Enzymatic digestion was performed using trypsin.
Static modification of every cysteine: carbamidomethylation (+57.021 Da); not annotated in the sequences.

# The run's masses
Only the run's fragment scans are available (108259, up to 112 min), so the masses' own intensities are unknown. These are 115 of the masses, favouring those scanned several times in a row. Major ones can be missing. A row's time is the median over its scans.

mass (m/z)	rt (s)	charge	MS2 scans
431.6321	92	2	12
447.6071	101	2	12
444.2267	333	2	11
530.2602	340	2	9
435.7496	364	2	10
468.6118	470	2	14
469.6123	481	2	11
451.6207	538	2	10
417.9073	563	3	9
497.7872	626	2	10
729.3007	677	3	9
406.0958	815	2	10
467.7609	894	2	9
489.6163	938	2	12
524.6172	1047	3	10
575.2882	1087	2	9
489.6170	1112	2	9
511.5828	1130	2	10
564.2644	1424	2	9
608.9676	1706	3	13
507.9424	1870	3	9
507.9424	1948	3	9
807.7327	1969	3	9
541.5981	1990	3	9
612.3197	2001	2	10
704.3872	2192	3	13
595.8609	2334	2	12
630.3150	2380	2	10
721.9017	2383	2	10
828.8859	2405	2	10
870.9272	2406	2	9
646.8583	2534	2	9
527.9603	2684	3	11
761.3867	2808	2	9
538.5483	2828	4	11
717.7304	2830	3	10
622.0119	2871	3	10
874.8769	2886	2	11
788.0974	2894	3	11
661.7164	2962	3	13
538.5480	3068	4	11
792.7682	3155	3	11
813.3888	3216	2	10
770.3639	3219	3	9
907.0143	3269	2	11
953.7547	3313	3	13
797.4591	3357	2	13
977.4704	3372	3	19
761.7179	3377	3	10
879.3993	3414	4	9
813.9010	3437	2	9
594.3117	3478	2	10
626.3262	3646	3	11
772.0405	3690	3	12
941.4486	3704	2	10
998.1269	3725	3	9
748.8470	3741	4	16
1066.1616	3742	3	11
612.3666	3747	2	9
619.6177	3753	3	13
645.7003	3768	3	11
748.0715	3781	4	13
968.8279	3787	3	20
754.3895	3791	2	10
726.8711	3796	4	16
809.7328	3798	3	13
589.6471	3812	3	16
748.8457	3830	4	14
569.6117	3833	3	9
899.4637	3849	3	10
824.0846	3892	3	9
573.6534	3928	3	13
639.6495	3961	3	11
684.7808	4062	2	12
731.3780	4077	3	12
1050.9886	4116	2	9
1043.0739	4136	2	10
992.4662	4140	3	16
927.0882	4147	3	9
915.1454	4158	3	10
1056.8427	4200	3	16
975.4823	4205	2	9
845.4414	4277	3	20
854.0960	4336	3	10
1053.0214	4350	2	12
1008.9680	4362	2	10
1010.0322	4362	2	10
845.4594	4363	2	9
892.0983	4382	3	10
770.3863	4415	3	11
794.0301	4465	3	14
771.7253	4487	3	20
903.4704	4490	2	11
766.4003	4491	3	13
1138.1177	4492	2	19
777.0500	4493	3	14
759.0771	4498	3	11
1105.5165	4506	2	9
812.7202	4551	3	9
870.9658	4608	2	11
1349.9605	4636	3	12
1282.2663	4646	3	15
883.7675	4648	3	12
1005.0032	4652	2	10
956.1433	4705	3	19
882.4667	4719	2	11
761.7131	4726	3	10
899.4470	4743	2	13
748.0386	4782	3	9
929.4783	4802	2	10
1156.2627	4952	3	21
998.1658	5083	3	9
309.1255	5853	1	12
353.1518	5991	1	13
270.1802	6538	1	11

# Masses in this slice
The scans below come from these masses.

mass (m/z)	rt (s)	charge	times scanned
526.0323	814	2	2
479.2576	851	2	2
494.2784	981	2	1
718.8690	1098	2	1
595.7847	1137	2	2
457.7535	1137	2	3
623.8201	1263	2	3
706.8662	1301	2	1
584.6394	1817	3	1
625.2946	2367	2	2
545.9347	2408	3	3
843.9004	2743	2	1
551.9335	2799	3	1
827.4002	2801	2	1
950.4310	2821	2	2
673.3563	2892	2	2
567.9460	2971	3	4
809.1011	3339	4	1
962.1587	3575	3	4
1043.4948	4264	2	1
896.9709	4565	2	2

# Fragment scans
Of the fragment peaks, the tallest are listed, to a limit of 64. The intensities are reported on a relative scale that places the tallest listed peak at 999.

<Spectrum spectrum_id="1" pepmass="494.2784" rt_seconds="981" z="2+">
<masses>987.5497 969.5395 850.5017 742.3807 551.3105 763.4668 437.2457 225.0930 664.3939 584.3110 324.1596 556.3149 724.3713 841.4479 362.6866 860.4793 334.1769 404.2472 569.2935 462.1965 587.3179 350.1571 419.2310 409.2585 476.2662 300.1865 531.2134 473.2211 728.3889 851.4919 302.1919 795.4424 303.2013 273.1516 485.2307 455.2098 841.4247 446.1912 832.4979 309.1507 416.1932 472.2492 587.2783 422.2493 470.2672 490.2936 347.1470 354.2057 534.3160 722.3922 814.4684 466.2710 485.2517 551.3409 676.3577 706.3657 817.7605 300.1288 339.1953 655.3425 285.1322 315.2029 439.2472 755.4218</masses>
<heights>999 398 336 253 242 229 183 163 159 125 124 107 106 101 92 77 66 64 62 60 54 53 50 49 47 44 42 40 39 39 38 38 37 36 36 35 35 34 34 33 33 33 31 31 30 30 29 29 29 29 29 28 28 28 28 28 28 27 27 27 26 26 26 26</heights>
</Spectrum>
Annotated peaks:
- 303.2013: y3+
- 404.2472: y4+
- 551.3105: y5+
- 664.3939: y6+
- 763.4668: y7+
- 850.5017: y8+
- 225.0930: b2+
- 324.1596: b3+
- 437.2457: b4+
- 584.3110: b5+
- 742.3807: b7+
- 841.4479: b8+
- 832.4979: y8-H2O+
- 419.2310: b4-H2O+
- 334.1769: b6-H2O++
- 724.3713: b7-H2O+
- 362.6866: b7-H2O++
- 556.3149: a5+
- 987.5497: prec+
- 300.1865: int SVL
Proposed sequence: HSVLFTGVK (high)

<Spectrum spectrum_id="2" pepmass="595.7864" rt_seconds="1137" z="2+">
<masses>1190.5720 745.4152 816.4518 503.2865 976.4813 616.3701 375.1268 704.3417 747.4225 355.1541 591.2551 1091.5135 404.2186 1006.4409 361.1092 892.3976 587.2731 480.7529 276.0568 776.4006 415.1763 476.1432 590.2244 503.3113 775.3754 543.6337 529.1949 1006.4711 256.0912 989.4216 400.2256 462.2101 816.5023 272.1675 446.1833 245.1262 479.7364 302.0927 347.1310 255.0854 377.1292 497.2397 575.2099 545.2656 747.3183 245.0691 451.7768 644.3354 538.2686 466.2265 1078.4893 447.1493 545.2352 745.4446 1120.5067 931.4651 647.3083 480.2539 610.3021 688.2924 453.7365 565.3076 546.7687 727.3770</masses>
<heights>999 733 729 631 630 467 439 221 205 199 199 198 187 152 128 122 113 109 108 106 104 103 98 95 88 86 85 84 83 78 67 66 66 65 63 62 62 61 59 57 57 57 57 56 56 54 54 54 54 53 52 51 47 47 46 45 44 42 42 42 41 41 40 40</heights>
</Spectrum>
Annotated peaks:
- 404.2186: y3+
- 503.2865: y4+
- 616.3701: y5+
- 745.4152: y6+
- 816.4518: y7+
- 976.4813: y8+
- 1091.5135: y9+
- 375.1268: b3+
- 575.2099: b5+
- 688.2924: b6+
- 400.2256: y7-NH3++
- 479.7364: y8-H2O++
- 347.1310: a3+
- 587.2731: prec-NH3++
- 1190.5720: prec+
- 476.1432: int DCAE
Proposed sequence: VDCAELVQTR (high)

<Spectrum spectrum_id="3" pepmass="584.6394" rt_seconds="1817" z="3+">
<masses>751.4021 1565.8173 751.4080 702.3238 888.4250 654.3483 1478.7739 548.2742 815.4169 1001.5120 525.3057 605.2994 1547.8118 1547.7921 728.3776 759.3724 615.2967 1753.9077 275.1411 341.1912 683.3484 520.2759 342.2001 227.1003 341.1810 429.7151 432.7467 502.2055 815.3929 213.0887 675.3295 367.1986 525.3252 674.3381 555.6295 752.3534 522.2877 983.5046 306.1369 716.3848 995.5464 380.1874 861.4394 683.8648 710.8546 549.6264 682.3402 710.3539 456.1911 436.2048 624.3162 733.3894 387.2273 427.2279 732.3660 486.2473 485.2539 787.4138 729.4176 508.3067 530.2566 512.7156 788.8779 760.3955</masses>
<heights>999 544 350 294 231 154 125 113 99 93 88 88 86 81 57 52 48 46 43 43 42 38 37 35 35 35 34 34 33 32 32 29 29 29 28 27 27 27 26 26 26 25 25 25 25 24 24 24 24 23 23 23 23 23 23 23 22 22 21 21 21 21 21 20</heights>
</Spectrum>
Annotated peaks:
- 341.1912: y3+
- 525.3057: y5+
- 654.3483: y6+
- 751.4080: y7+
- 432.7467: y8++
- 683.3484: y12++
- 1478.7739: y13+
- 1565.8173: y14+
- 555.6295: y15+++
- 387.2273: b4+
- 759.3724: b7+
- 888.4250: b8+
- 1001.5120: b9+
- 733.3894: y7-H2O+
- 367.1986: y7-H2O++
- 674.3381: y12-H2O++
- 1547.8118: y14-H2O+
- 436.2048: b8-NH3++
- 983.5046: b9-H2O+
- 605.2994: b11-H2O++
- 227.1003: int PE
Proposed sequence: SVSLDKEEIPEALHGK (high)

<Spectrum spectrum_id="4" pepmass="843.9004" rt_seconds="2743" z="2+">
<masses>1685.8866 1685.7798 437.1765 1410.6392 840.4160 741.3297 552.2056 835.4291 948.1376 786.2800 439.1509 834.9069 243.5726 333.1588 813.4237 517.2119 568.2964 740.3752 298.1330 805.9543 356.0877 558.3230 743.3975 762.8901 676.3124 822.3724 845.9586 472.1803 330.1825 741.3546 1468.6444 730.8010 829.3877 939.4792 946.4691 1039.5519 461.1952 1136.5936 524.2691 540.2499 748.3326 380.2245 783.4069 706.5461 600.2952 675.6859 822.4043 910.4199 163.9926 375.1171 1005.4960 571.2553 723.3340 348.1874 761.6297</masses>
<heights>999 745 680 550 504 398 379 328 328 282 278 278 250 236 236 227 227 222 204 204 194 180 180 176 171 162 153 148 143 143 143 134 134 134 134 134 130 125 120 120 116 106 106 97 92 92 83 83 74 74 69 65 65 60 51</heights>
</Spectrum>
Annotated peaks:
- 741.3297: y6+
- 840.4160: y7+
- 939.4792: y8+
- 568.2964: y10++
- 1410.6392: y12+
- 437.1765: b3+
- 552.2056: b4+
- 748.3326: b6+
- 946.4691: b8+
- 723.3340: y6-H2O+
- 822.4043: y7-H2O+
- 829.3877: b7-H2O+
- 834.9069: prec-H2O++
- 472.1803: int CDPV
Proposed sequence: YLCDPVVVTTDNYK (medium)

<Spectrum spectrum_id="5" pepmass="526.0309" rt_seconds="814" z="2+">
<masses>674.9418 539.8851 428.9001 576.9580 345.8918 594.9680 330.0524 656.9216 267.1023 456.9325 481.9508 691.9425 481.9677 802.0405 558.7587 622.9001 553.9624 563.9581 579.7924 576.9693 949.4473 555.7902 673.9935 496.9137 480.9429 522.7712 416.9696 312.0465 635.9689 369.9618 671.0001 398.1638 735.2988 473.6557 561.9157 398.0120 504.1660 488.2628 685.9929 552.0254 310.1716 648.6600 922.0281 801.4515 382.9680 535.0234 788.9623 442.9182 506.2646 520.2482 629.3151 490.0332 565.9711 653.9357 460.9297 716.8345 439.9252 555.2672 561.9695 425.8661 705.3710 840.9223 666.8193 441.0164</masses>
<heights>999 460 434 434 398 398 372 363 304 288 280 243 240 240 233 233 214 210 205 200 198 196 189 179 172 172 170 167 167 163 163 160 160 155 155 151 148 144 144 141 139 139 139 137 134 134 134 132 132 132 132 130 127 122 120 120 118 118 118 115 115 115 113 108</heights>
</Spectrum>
Annotated peaks: nothing assigned
Proposed sequence: unidentified

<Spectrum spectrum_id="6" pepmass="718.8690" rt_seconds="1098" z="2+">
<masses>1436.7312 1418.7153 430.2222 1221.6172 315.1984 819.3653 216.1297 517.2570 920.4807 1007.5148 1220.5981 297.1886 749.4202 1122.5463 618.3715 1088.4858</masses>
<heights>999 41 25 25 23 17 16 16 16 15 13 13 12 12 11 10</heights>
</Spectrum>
Annotated peaks:
- 618.3715: y6+
- 749.4202: y7+
- 920.4807: y9+
- 1007.5148: y10+
- 1122.5463: y11+
- 1221.6172: y12+
- 216.1297: b2+
- 315.1984: b3+
- 430.2222: b4+
- 517.2570: b5+
- 819.3653: b8+
- 297.1886: b3-H2O+
- 1088.4858: b11-H2O+
- 1436.7312: prec+
Proposed sequence: SKVDSGNMTSVLAK (fairly high)

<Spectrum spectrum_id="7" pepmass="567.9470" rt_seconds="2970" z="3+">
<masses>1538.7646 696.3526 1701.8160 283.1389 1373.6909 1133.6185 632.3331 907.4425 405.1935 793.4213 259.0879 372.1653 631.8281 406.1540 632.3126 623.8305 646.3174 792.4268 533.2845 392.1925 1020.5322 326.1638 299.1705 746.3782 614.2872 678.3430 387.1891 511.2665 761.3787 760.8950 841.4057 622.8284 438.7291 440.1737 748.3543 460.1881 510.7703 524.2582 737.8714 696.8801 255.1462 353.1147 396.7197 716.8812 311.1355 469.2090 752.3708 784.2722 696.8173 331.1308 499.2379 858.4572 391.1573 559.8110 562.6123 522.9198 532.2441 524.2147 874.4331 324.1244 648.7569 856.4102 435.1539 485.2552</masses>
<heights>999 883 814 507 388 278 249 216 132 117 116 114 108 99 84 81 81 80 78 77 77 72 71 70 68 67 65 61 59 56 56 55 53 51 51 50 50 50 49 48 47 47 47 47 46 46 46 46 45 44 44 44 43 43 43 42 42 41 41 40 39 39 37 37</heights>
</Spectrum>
Annotated peaks:
- 792.4268: y6+
- 396.7197: y6++
- 1020.5322: y8+
- 510.7703: y8++
- 1133.6185: y9+
- 631.8281: y10++
- 696.3526: y11++
- 1538.7646: y12+
- 311.1355: b2+
- 440.1737: b3+
- 622.8284: y10-H2O++
- 1373.6909: y11-H2O+
- 761.3787: y12-NH3++
- 283.1389: a2+
- 1701.8160: prec+
- 259.0879: int EE
- 406.1540: int FEE
- 485.2552: int EELI
Proposed sequence: YFEELIDEMKTKR (high)

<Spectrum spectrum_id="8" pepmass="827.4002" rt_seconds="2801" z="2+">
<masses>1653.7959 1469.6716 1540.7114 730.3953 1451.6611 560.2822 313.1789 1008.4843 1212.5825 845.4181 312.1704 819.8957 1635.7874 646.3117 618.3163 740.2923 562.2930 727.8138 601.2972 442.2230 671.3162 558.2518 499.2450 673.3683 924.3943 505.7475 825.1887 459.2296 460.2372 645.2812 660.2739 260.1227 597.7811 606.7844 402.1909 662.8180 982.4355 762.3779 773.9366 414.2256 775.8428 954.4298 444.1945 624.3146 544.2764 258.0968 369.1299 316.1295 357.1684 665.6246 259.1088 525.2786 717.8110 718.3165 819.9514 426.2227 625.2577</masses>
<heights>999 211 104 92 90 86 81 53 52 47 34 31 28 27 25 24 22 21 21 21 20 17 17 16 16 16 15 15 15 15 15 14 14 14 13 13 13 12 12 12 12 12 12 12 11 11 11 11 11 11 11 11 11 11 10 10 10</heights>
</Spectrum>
Annotated peaks:
- 312.1704: y2+
- 560.2822: y4+
- 673.3683: y5+
- 730.3953: y6+
- 845.4181: y7+
- 1008.4843: y8+
- 1212.5825: y10+
- 606.7844: y10++
- 671.3162: y11++
- 1469.6716: y12+
- 1540.7114: y13+
- 313.1789: b3+
- 442.2230: b4+
- 499.2450: b5+
- 646.3117: b6+
- 924.3943: b8+
- 597.7811: y10-H2O++
- 1451.6611: y12-H2O+
- 618.3163: a6+
- 1653.7959: prec+
Proposed sequence: LAQEGFYDGLTFHR (high)

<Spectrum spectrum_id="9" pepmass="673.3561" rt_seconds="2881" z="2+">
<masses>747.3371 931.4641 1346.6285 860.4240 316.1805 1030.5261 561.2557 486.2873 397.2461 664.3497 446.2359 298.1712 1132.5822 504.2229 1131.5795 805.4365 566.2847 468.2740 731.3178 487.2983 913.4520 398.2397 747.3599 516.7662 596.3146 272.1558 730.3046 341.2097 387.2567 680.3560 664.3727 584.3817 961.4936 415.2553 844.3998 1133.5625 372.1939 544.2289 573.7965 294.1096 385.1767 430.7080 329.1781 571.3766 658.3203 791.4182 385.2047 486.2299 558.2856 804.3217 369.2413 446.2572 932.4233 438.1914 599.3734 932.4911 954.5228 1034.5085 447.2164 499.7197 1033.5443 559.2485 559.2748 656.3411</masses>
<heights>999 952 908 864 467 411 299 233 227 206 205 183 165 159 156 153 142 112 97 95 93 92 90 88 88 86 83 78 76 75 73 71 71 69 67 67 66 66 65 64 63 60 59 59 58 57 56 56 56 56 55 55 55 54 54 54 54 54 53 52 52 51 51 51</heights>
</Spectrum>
Annotated peaks:
- 446.2359: y4+
- 561.2557: y5+
- 747.3371: y6+
- 860.4240: y7+
- 430.7080: y7++
- 931.4641: y8+
- 1030.5261: y9+
- 1131.5795: y10+
- 566.2847: y10++
- 316.1805: b3+
- 415.2553: b4+
- 486.2873: b5+
- 599.3734: b6+
- 544.2289: y5-NH3+
- 730.3046: y6-NH3+
- 913.4520: y8-H2O+
- 298.1712: b3-H2O+
- 397.2461: b4-H2O+
- 468.2740: b5-H2O+
- 387.2567: a4+
- 571.3766: a6+
- 664.3497: prec-H2O++
- 486.2299: int AIWD
- 1132.5822: y10+ isotope
Proposed sequence: TLTVAIWDNGQK (high)

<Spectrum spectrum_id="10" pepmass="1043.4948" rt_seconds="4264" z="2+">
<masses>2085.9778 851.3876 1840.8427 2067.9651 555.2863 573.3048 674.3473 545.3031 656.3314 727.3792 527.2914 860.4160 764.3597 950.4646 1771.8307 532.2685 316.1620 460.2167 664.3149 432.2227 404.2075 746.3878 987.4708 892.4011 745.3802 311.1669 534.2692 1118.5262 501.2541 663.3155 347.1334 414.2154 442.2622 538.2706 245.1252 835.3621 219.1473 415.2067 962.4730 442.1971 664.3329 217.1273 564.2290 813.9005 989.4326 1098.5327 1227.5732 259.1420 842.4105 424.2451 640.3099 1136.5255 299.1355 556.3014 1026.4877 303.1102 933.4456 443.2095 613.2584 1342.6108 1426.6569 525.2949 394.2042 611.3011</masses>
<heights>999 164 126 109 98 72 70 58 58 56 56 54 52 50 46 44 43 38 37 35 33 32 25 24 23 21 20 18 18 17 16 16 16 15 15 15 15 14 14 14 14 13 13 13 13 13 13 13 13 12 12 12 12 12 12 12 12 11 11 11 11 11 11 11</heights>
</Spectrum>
Annotated peaks:
- 404.2075: y4+
- 532.2685: y5+
- 663.3155: y6+
- 764.3597: y7+
- 851.3876: y8+
- 950.4646: y9+
- 813.9005: y15++
- 460.2167: b5+
- 573.3048: b6+
- 674.3473: b7+
- 745.3802: b8+
- 860.4160: b9+
- 1136.5255: b11+
- 933.4456: y9-NH3+
- 555.2863: b6-H2O+
- 656.3314: b7-H2O+
- 727.3792: b8-H2O+
- 842.4105: b9-H2O+
- 1118.5262: b11-H2O+
- 432.2227: a5+
- 2085.9778: prec+
Proposed sequence: LMAGSITADEFVSTMQDAAK (high)

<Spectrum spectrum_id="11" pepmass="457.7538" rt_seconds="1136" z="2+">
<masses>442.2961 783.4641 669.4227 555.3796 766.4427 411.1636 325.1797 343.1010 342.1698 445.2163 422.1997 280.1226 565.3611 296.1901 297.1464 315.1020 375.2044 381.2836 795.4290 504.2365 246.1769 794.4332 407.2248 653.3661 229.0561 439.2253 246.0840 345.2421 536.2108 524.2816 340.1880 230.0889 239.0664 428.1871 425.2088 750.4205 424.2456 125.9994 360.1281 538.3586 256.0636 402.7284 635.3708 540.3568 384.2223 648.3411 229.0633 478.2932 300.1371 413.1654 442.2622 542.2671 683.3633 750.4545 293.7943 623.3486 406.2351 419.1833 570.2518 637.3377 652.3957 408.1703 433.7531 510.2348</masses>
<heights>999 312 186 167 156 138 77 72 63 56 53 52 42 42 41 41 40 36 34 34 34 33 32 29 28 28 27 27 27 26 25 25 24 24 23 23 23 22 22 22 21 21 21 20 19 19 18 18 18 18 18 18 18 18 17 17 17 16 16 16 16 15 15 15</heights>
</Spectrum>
Annotated peaks:
- 246.1769: y2+
- 345.2421: y3+
- 442.2961: y4+
- 555.3796: y5+
- 669.4227: y6+
- 783.4641: y7+
- 246.0840: b2+
- 360.1281: b3+
- 538.3586: y5-NH3+
- 652.3957: y6-NH3+
- 766.4427: y7-NH3+
- 229.0633: b2-NH3+
- 343.1010: b3-NH3+
- 342.1698: int NNI
- 439.2253: int NNIP
Proposed sequence: MNNIPVVK (high)

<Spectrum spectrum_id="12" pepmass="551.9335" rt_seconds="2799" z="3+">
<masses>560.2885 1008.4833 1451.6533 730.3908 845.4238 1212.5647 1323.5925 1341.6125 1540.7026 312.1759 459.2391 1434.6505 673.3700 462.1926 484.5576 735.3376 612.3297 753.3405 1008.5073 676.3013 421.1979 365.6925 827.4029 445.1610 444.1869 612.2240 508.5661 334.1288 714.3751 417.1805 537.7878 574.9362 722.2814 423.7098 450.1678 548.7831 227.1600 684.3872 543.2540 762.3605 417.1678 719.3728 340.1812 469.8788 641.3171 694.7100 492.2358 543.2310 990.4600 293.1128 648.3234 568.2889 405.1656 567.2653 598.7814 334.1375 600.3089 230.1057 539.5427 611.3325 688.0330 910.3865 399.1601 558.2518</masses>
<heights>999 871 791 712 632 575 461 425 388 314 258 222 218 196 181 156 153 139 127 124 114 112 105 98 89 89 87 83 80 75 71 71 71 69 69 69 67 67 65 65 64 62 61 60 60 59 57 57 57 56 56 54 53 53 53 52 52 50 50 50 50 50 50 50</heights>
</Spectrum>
The same neutral mass as scan 8, in a different charge state and at about the same time. Recurring here: that scan's y2+, y4+, y5+, y6+, y7+, y8+, y10+ and y13+.
Annotated peaks:
- 312.1759: y2+
- 459.2391: y3+
- 560.2885: y4+
- 673.3700: y5+
- 730.3908: y6+
- 845.4238: y7+
- 1008.4833: y8+
- 1212.5647: y10+
- 1341.6125: y11+
- 735.3376: y12++
- 1540.7026: y13+
- 543.2540: y4-NH3+
- 827.4029: y7-H2O+
- 990.4600: y8-H2O+
- 1323.5925: y11-H2O+
- 1451.6533: y12-H2O+
- 334.1375: int EGF
- 462.1926: int QEGF
Proposed sequence: LAQEGFYDGLTFHR (high)

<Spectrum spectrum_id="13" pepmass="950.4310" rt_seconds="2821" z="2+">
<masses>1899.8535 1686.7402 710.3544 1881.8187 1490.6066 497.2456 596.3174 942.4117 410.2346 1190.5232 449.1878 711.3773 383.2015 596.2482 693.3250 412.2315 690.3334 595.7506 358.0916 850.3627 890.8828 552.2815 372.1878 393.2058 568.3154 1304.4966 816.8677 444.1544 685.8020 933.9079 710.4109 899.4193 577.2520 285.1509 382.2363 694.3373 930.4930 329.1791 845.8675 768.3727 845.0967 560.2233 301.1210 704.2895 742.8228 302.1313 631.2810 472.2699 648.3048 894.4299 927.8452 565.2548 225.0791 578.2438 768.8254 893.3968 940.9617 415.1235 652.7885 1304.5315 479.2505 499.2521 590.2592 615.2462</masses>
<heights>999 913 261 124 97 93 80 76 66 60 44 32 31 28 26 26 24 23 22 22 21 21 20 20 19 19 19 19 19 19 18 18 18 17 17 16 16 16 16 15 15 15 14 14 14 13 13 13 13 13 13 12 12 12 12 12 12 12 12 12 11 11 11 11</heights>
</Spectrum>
Annotated peaks:
- 449.1878: y3+
- 577.2520: y4+
- 690.3334: y5+
- 850.3627: y6+
- 1190.5232: y9+
- 595.7506: y9++
- 1304.5315: y10+
- 652.7885: y10++
- 1490.6066: y11+
- 1686.7402: y13+
- 893.3968: y14++
- 410.2346: b4+
- 596.3174: b5+
- 710.3544: b6+
- 560.2233: y4-NH3+
- 393.2058: b4-NH3+
- 693.3250: b6-NH3+
- 1899.8535: prec+
- 497.2456: int PVWN
- 596.2482: y9++ isotope
Proposed sequence: NVPVWNPENCIQCNR (high)

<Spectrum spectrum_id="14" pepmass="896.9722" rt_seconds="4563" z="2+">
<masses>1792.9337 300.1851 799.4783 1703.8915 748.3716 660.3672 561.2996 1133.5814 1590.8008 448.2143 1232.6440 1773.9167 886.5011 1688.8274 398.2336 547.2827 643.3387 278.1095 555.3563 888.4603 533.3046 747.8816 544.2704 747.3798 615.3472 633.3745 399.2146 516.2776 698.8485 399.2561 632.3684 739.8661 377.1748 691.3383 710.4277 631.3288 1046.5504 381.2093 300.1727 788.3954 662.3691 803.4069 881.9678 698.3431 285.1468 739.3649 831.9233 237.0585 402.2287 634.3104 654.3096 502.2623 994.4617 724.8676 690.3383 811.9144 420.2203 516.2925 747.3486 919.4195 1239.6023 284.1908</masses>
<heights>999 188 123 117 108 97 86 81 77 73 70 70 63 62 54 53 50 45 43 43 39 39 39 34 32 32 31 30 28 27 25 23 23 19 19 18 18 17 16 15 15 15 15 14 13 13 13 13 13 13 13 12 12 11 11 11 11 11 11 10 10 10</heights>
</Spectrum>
Annotated peaks:
- 300.1851: y3+
- 399.2561: y4+
- 555.3563: y5+
- 799.4783: y7+
- 886.5011: y8+
- 1046.5504: y9+
- 1133.5814: y10+
- 1232.6440: y11+
- 698.3431: y12++
- 811.9144: y14++
- 284.1908: b3+
- 398.2336: b4+
- 561.2996: b5+
- 660.3672: b6+
- 994.4617: b9+
- 747.3798: b13++
- 1590.8008: b14+
- 1703.8915: b15+
- 803.4069: y14-NH3++
- 831.9233: y15-NH3++
- 381.2093: b4-NH3+
- 544.2704: b5-NH3+
- 643.3387: b6-NH3+
- 533.3046: a5+
- 632.3684: a6+
- 888.4603: prec-NH3++
- 1792.9337: prec+
- 448.2143: int GLNY
- 710.4277: int PFRVPI
- 747.8816: b13++ isotope
Proposed sequence: IGLNYVSCSPFRVPIA (high)

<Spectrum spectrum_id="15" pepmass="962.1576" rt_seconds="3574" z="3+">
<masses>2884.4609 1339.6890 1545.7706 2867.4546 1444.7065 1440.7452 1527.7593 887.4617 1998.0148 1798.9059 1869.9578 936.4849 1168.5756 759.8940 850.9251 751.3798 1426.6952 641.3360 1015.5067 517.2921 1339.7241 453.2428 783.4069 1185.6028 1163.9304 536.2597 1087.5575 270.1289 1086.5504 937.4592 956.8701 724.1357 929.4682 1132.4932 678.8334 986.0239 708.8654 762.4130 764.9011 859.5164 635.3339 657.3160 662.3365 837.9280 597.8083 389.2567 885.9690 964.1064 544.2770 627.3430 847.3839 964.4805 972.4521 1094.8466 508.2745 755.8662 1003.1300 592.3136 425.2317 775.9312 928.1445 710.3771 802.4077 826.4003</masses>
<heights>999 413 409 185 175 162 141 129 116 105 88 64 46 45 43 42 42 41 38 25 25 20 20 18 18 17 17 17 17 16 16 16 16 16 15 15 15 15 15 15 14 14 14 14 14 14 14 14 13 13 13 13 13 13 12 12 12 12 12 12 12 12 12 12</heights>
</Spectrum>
Annotated peaks:
- 517.2921: y4+
- 887.4617: y7+
- 1015.5067: y8+
- 508.2745: y8++
- 1086.5504: y9+
- 1185.6028: y10+
- 1339.6890: y12+
- 1440.7452: y13+
- 802.4077: y14++
- 837.9280: y15++
- 425.2317: b4+
- 641.3360: b12++
- 1444.7065: b13+
- 1545.7706: b14+
- 1798.9059: b17+
- 1869.9578: b18+
- 1998.0148: b19+
- 1168.5756: y10-NH3+
- 885.9690: y16-NH3++
- 929.4682: y17-NH3++
- 986.0239: y18-NH3++
- 1426.6952: b13-H2O+
- 1527.7593: b14-H2O+
- 2884.4609: prec+
- 453.2428: int PGVAQ
- 1087.5575: y9+ isotope
Proposed sequence: VPVENKDDLSLAYTPGVAQPCLEIQK (fairly high)

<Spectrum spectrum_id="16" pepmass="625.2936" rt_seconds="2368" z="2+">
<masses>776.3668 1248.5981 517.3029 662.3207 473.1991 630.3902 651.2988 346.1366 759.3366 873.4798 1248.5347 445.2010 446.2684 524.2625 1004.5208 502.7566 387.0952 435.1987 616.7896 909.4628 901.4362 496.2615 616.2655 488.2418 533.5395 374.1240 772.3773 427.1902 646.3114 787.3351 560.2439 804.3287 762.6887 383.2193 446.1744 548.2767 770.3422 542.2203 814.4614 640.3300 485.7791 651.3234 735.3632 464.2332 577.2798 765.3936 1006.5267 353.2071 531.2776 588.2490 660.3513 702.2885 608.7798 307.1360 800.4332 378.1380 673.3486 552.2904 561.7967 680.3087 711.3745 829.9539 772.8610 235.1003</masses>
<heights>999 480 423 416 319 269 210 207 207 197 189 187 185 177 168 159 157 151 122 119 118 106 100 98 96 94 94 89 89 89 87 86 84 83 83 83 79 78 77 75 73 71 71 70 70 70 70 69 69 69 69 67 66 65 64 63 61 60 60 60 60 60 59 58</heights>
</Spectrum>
Annotated peaks:
- 446.2684: y4+
- 517.3029: y5+
- 630.3902: y6+
- 873.4798: y8+
- 1004.5208: y9+
- 502.7566: y9++
- 804.3287: b7+
- 616.7896: prec-NH3++
Proposed sequence: MNMNEIATAVR (medium)

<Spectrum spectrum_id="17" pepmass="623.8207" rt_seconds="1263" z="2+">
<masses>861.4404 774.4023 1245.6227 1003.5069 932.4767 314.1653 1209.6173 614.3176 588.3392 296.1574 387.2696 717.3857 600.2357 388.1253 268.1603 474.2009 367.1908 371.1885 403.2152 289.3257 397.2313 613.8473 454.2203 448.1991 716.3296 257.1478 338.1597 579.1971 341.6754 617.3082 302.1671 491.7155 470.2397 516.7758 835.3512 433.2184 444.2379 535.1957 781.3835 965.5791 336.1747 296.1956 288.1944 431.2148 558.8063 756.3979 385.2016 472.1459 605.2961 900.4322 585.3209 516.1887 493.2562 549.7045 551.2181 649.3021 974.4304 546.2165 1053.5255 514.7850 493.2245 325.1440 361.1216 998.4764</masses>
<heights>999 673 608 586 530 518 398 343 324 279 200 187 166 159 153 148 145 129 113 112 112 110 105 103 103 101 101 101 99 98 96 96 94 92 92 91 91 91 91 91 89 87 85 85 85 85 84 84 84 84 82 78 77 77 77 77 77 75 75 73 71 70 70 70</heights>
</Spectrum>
Annotated peaks:
- 387.2696: y3+
- 588.3392: y5+
- 717.3857: y6+
- 774.4023: y7+
- 861.4404: y8+
- 431.2148: y8++
- 932.4767: y9+
- 1003.5069: y10+
- 558.8063: y11++
- 314.1653: b3+
- 385.2016: b4+
- 756.3979: y7-H2O+
- 493.2562: y10-H2O++
- 296.1574: b3-H2O+
- 367.1908: b4-H2O+
- 454.2203: b5-H2O+
- 1053.5255: b11-H2O+
- 614.3176: prec-H2O++
Proposed sequence: ELAASGENSVLR via the M+1 peak (high)

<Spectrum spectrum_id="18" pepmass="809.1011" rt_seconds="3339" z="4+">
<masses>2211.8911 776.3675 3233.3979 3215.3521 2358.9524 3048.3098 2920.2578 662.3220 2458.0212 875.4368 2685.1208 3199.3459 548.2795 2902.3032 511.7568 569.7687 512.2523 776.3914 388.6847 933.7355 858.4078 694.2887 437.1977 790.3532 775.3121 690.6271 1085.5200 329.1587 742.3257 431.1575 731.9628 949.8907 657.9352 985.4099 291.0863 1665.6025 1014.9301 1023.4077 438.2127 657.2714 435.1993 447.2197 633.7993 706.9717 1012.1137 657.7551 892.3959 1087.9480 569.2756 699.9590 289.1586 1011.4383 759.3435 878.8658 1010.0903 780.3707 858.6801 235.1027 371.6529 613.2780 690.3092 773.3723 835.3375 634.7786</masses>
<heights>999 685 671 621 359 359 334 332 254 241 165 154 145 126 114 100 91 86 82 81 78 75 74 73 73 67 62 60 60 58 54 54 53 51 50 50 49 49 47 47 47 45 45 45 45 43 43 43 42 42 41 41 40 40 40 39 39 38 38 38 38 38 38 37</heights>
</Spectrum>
Annotated peaks:
- 435.1993: y3+
- 548.2795: y4+
- 662.3220: y5+
- 776.3675: y6+
- 388.6847: y6++
- 875.4368: y7+
- 511.7568: y8++
- 569.2756: y9++
- 790.3532: y13++
- 892.3959: y24+++
- 3048.3098: y27+
- 2211.8911: b21+
- 2358.9524: b22+
- 2458.0212: b23+
- 933.7355: b26+++
- 759.3435: y6-NH3+
- 858.4078: y7-NH3+
- 3233.3979: prec+
- 447.2197: int EGLF
Proposed sequence: NAEDEGLFMSHASHGAQDAQDFVNNIQCK (fairly high)

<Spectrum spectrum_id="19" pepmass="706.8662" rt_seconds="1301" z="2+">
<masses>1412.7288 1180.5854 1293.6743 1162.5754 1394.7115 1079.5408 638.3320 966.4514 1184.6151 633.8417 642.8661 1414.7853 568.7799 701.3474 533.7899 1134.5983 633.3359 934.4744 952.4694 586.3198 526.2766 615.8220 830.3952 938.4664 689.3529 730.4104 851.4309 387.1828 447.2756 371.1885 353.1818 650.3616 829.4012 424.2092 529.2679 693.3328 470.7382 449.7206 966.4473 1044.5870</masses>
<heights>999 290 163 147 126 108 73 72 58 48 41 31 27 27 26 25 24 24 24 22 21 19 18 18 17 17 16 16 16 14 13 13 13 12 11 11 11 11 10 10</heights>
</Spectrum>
Annotated peaks:
- 447.2756: y4+
- 1184.6151: y11+
- 387.1828: b4+
- 701.3474: b7+
- 829.4012: b8+
- 966.4514: b9+
- 1079.5408: b10+
- 1180.5854: b11+
- 1293.6743: b12+
- 1162.5754: b11-H2O+
- 638.3320: b12-H2O++
- 938.4664: a9+
- 1412.7288: prec+
Proposed sequence: DLGTGKEQHITIT (high)

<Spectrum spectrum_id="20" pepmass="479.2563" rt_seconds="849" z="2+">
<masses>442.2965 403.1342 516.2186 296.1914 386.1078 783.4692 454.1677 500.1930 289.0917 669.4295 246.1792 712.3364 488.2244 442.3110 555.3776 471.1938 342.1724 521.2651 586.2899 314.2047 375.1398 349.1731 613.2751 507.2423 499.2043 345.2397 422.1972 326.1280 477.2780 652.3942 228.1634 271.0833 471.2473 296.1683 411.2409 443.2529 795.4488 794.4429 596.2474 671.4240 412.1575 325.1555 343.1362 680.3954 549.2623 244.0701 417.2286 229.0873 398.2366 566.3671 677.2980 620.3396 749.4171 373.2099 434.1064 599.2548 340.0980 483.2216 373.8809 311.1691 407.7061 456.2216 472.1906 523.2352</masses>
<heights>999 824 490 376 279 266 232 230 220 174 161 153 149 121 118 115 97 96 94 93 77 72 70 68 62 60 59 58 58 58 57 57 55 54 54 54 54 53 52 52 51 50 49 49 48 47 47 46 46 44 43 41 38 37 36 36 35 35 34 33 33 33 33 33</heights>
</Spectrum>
Against scan 11, this peptide measures about 43.00 Da heavier. The peaks in common include scan 11's y2+, y3+, y4+, y5+, y6+ and y7+. Shifted by that mass: that scan's b2+ to 289.0917, b3+ to 403.1342.
Annotated peaks:
- 246.1792: y2+
- 345.2397: y3+
- 442.2965: y4+
- 555.3776: y5+
- 669.4295: y6+
- 783.4692: y7+
- 289.0917: b2+
- 403.1342: b3+
- 516.2186: b4+
- 613.2751: b5+
- 712.3364: b6+
- 652.3942: y6-NH3+
- 271.0833: b2-H2O+
- 386.1078: b3-NH3+
- 499.2043: b4-NH3+
- 596.2474: b5-NH3+
- 375.1398: a3+
- 488.2244: a4+
- 296.1914: int PVV
- 342.1724: int NNI
Proposed sequence: (carb)-MNNIPVVK (fairly high)

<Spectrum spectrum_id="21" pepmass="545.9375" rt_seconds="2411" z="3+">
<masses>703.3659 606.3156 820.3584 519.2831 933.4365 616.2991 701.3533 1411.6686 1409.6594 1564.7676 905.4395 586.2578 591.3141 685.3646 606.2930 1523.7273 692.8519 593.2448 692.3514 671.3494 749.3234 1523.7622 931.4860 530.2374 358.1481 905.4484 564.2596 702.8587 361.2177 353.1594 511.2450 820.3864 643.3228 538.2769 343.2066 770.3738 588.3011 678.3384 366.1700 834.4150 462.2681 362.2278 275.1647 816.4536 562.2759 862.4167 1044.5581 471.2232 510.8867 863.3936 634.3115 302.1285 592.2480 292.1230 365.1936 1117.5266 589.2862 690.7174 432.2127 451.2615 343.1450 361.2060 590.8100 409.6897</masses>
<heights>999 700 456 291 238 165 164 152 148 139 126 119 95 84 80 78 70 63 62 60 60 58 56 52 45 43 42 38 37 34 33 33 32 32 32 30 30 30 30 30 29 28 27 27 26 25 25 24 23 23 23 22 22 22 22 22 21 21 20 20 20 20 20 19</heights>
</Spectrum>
Annotated peaks:
- 361.2177: y3+
- 462.2681: y4+
- 519.2831: y5+
- 606.3156: y6+
- 703.3659: y7+
- 816.4536: y8+
- 931.4860: y9+
- 1044.5581: y10+
- 591.3141: y11++
- 701.3533: y13++
- 1564.7676: y14+
- 292.1230: b3+
- 592.2480: b5+
- 820.3584: b7+
- 933.4365: b8+
- 1117.5266: b10+
- 343.2066: y3-H2O+
- 588.3011: y6-H2O+
- 589.2862: y6-NH3+
- 685.3646: y7-H2O+
- 692.3514: y13-H2O++
- 692.8519: y13-NH3++
- 905.4484: a8+
- 358.1481: int GYH
Proposed sequence: AYGYHLDIPSGTSVR (high)

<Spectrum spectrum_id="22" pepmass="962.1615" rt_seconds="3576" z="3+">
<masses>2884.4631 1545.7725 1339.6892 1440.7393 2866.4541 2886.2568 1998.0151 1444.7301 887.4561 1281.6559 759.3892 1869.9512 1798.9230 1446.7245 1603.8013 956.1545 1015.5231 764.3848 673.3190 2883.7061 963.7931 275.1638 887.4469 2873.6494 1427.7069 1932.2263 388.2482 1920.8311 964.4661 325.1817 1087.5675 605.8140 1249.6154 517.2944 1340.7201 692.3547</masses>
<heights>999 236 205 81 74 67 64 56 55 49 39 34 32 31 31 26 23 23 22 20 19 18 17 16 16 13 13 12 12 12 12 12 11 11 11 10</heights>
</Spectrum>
Same precursor as scan 15 and at about the same time. Shared peaks include scan 15's b17+, b18+, b19+, y4+, y7+, y8+, y12+ and y13+.
Annotated peaks:
- 275.1638: y2+
- 388.2482: y3+
- 517.2944: y4+
- 887.4561: y7+
- 1015.5231: y8+
- 1339.6892: y12+
- 1440.7393: y13+
- 1603.8013: y14+
- 605.8140: b11++
- 1281.6559: b12+
- 1444.7301: b13+
- 1545.7725: b14+
- 1798.9230: b17+
- 1869.9512: b18+
- 1998.0151: b19+
- 325.1817: b6-H2O++
- 764.3848: b7-H2O+
- 1427.7069: b13-NH3+
- 956.1545: prec-H2O+++
- 2884.4631: prec+
Proposed sequence: VPVENKDDLSLAYTPGVAQPCLEIQK (fairly high)

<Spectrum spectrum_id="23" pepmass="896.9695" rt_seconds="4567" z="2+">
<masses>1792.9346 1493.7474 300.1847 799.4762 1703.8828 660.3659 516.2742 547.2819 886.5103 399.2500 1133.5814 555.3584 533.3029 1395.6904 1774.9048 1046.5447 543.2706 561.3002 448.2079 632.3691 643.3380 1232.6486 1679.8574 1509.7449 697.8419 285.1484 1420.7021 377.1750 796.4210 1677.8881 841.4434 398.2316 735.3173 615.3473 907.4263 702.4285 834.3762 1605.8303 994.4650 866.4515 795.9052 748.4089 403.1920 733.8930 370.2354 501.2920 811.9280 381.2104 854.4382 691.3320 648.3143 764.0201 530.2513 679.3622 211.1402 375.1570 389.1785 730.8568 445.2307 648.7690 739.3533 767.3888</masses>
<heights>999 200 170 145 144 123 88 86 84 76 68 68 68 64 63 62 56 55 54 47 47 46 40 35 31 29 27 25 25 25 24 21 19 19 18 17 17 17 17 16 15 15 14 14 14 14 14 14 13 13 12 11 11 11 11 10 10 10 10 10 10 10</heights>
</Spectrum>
The same precursor as scan 14 and at about the same time. Shared peaks include that scan's b15+, y5+, y7+, y8+, y9+, y10+, y11+ and y14++.
Annotated peaks:
- 555.3584: y5+
- 702.4285: y6+
- 799.4762: y7+
- 886.5103: y8+
- 1046.5447: y9+
- 1133.5814: y10+
- 1232.6486: y11+
- 1395.6904: y12+
- 1509.7449: y13+
- 811.9280: y14++
- 1679.8574: y15+
- 561.3002: b5+
- 660.3659: b6+
- 907.4263: b8+
- 994.4650: b9+
- 697.8419: b12++
- 1493.7474: b13+
- 795.9052: b14++
- 1703.8828: b15+
- 1605.8303: y14-NH3+
- 381.2104: b4-NH3+
- 643.3380: b6-NH3+
- 533.3029: a5+
- 632.3691: a6+
- 1792.9346: prec+
Proposed sequence: IGLNYVSCSPFRVPIA (high)

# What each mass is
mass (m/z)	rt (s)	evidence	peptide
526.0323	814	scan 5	unassigned
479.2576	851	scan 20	(carb)-MNNIPVVK
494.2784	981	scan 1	HSVLFTGVK
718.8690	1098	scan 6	SKVDSGNMTSVLAK
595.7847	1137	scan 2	VDCAELVQTR
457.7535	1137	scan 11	MNNIPVVK
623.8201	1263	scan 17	ELAASGENSVLR via the M+1 peak
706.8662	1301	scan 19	DLGTGKEQHITIT
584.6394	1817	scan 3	SVSLDKEEIPEALHGK
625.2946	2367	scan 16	MNMNEIATAVR (uncertain)
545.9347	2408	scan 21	AYGYHLDIPSGTSVR
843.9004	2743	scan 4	YLCDPVVVTTDNYK (uncertain)
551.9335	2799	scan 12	LAQEGFYDGLTFHR
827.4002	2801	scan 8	LAQEGFYDGLTFHR
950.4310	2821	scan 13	NVPVWNPENCIQCNR
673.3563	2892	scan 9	TLTVAIWDNGQK
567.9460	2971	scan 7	YFEELIDEMKTKR
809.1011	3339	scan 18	NAEDEGLFMSHASHGAQDAQDFVNNIQCK
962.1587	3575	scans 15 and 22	VPVENKDDLSLAYTPGVAQPCLEIQK
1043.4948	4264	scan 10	LMAGSITADEFVSTMQDAAK
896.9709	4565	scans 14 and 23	IGLNYVSCSPFRVPIA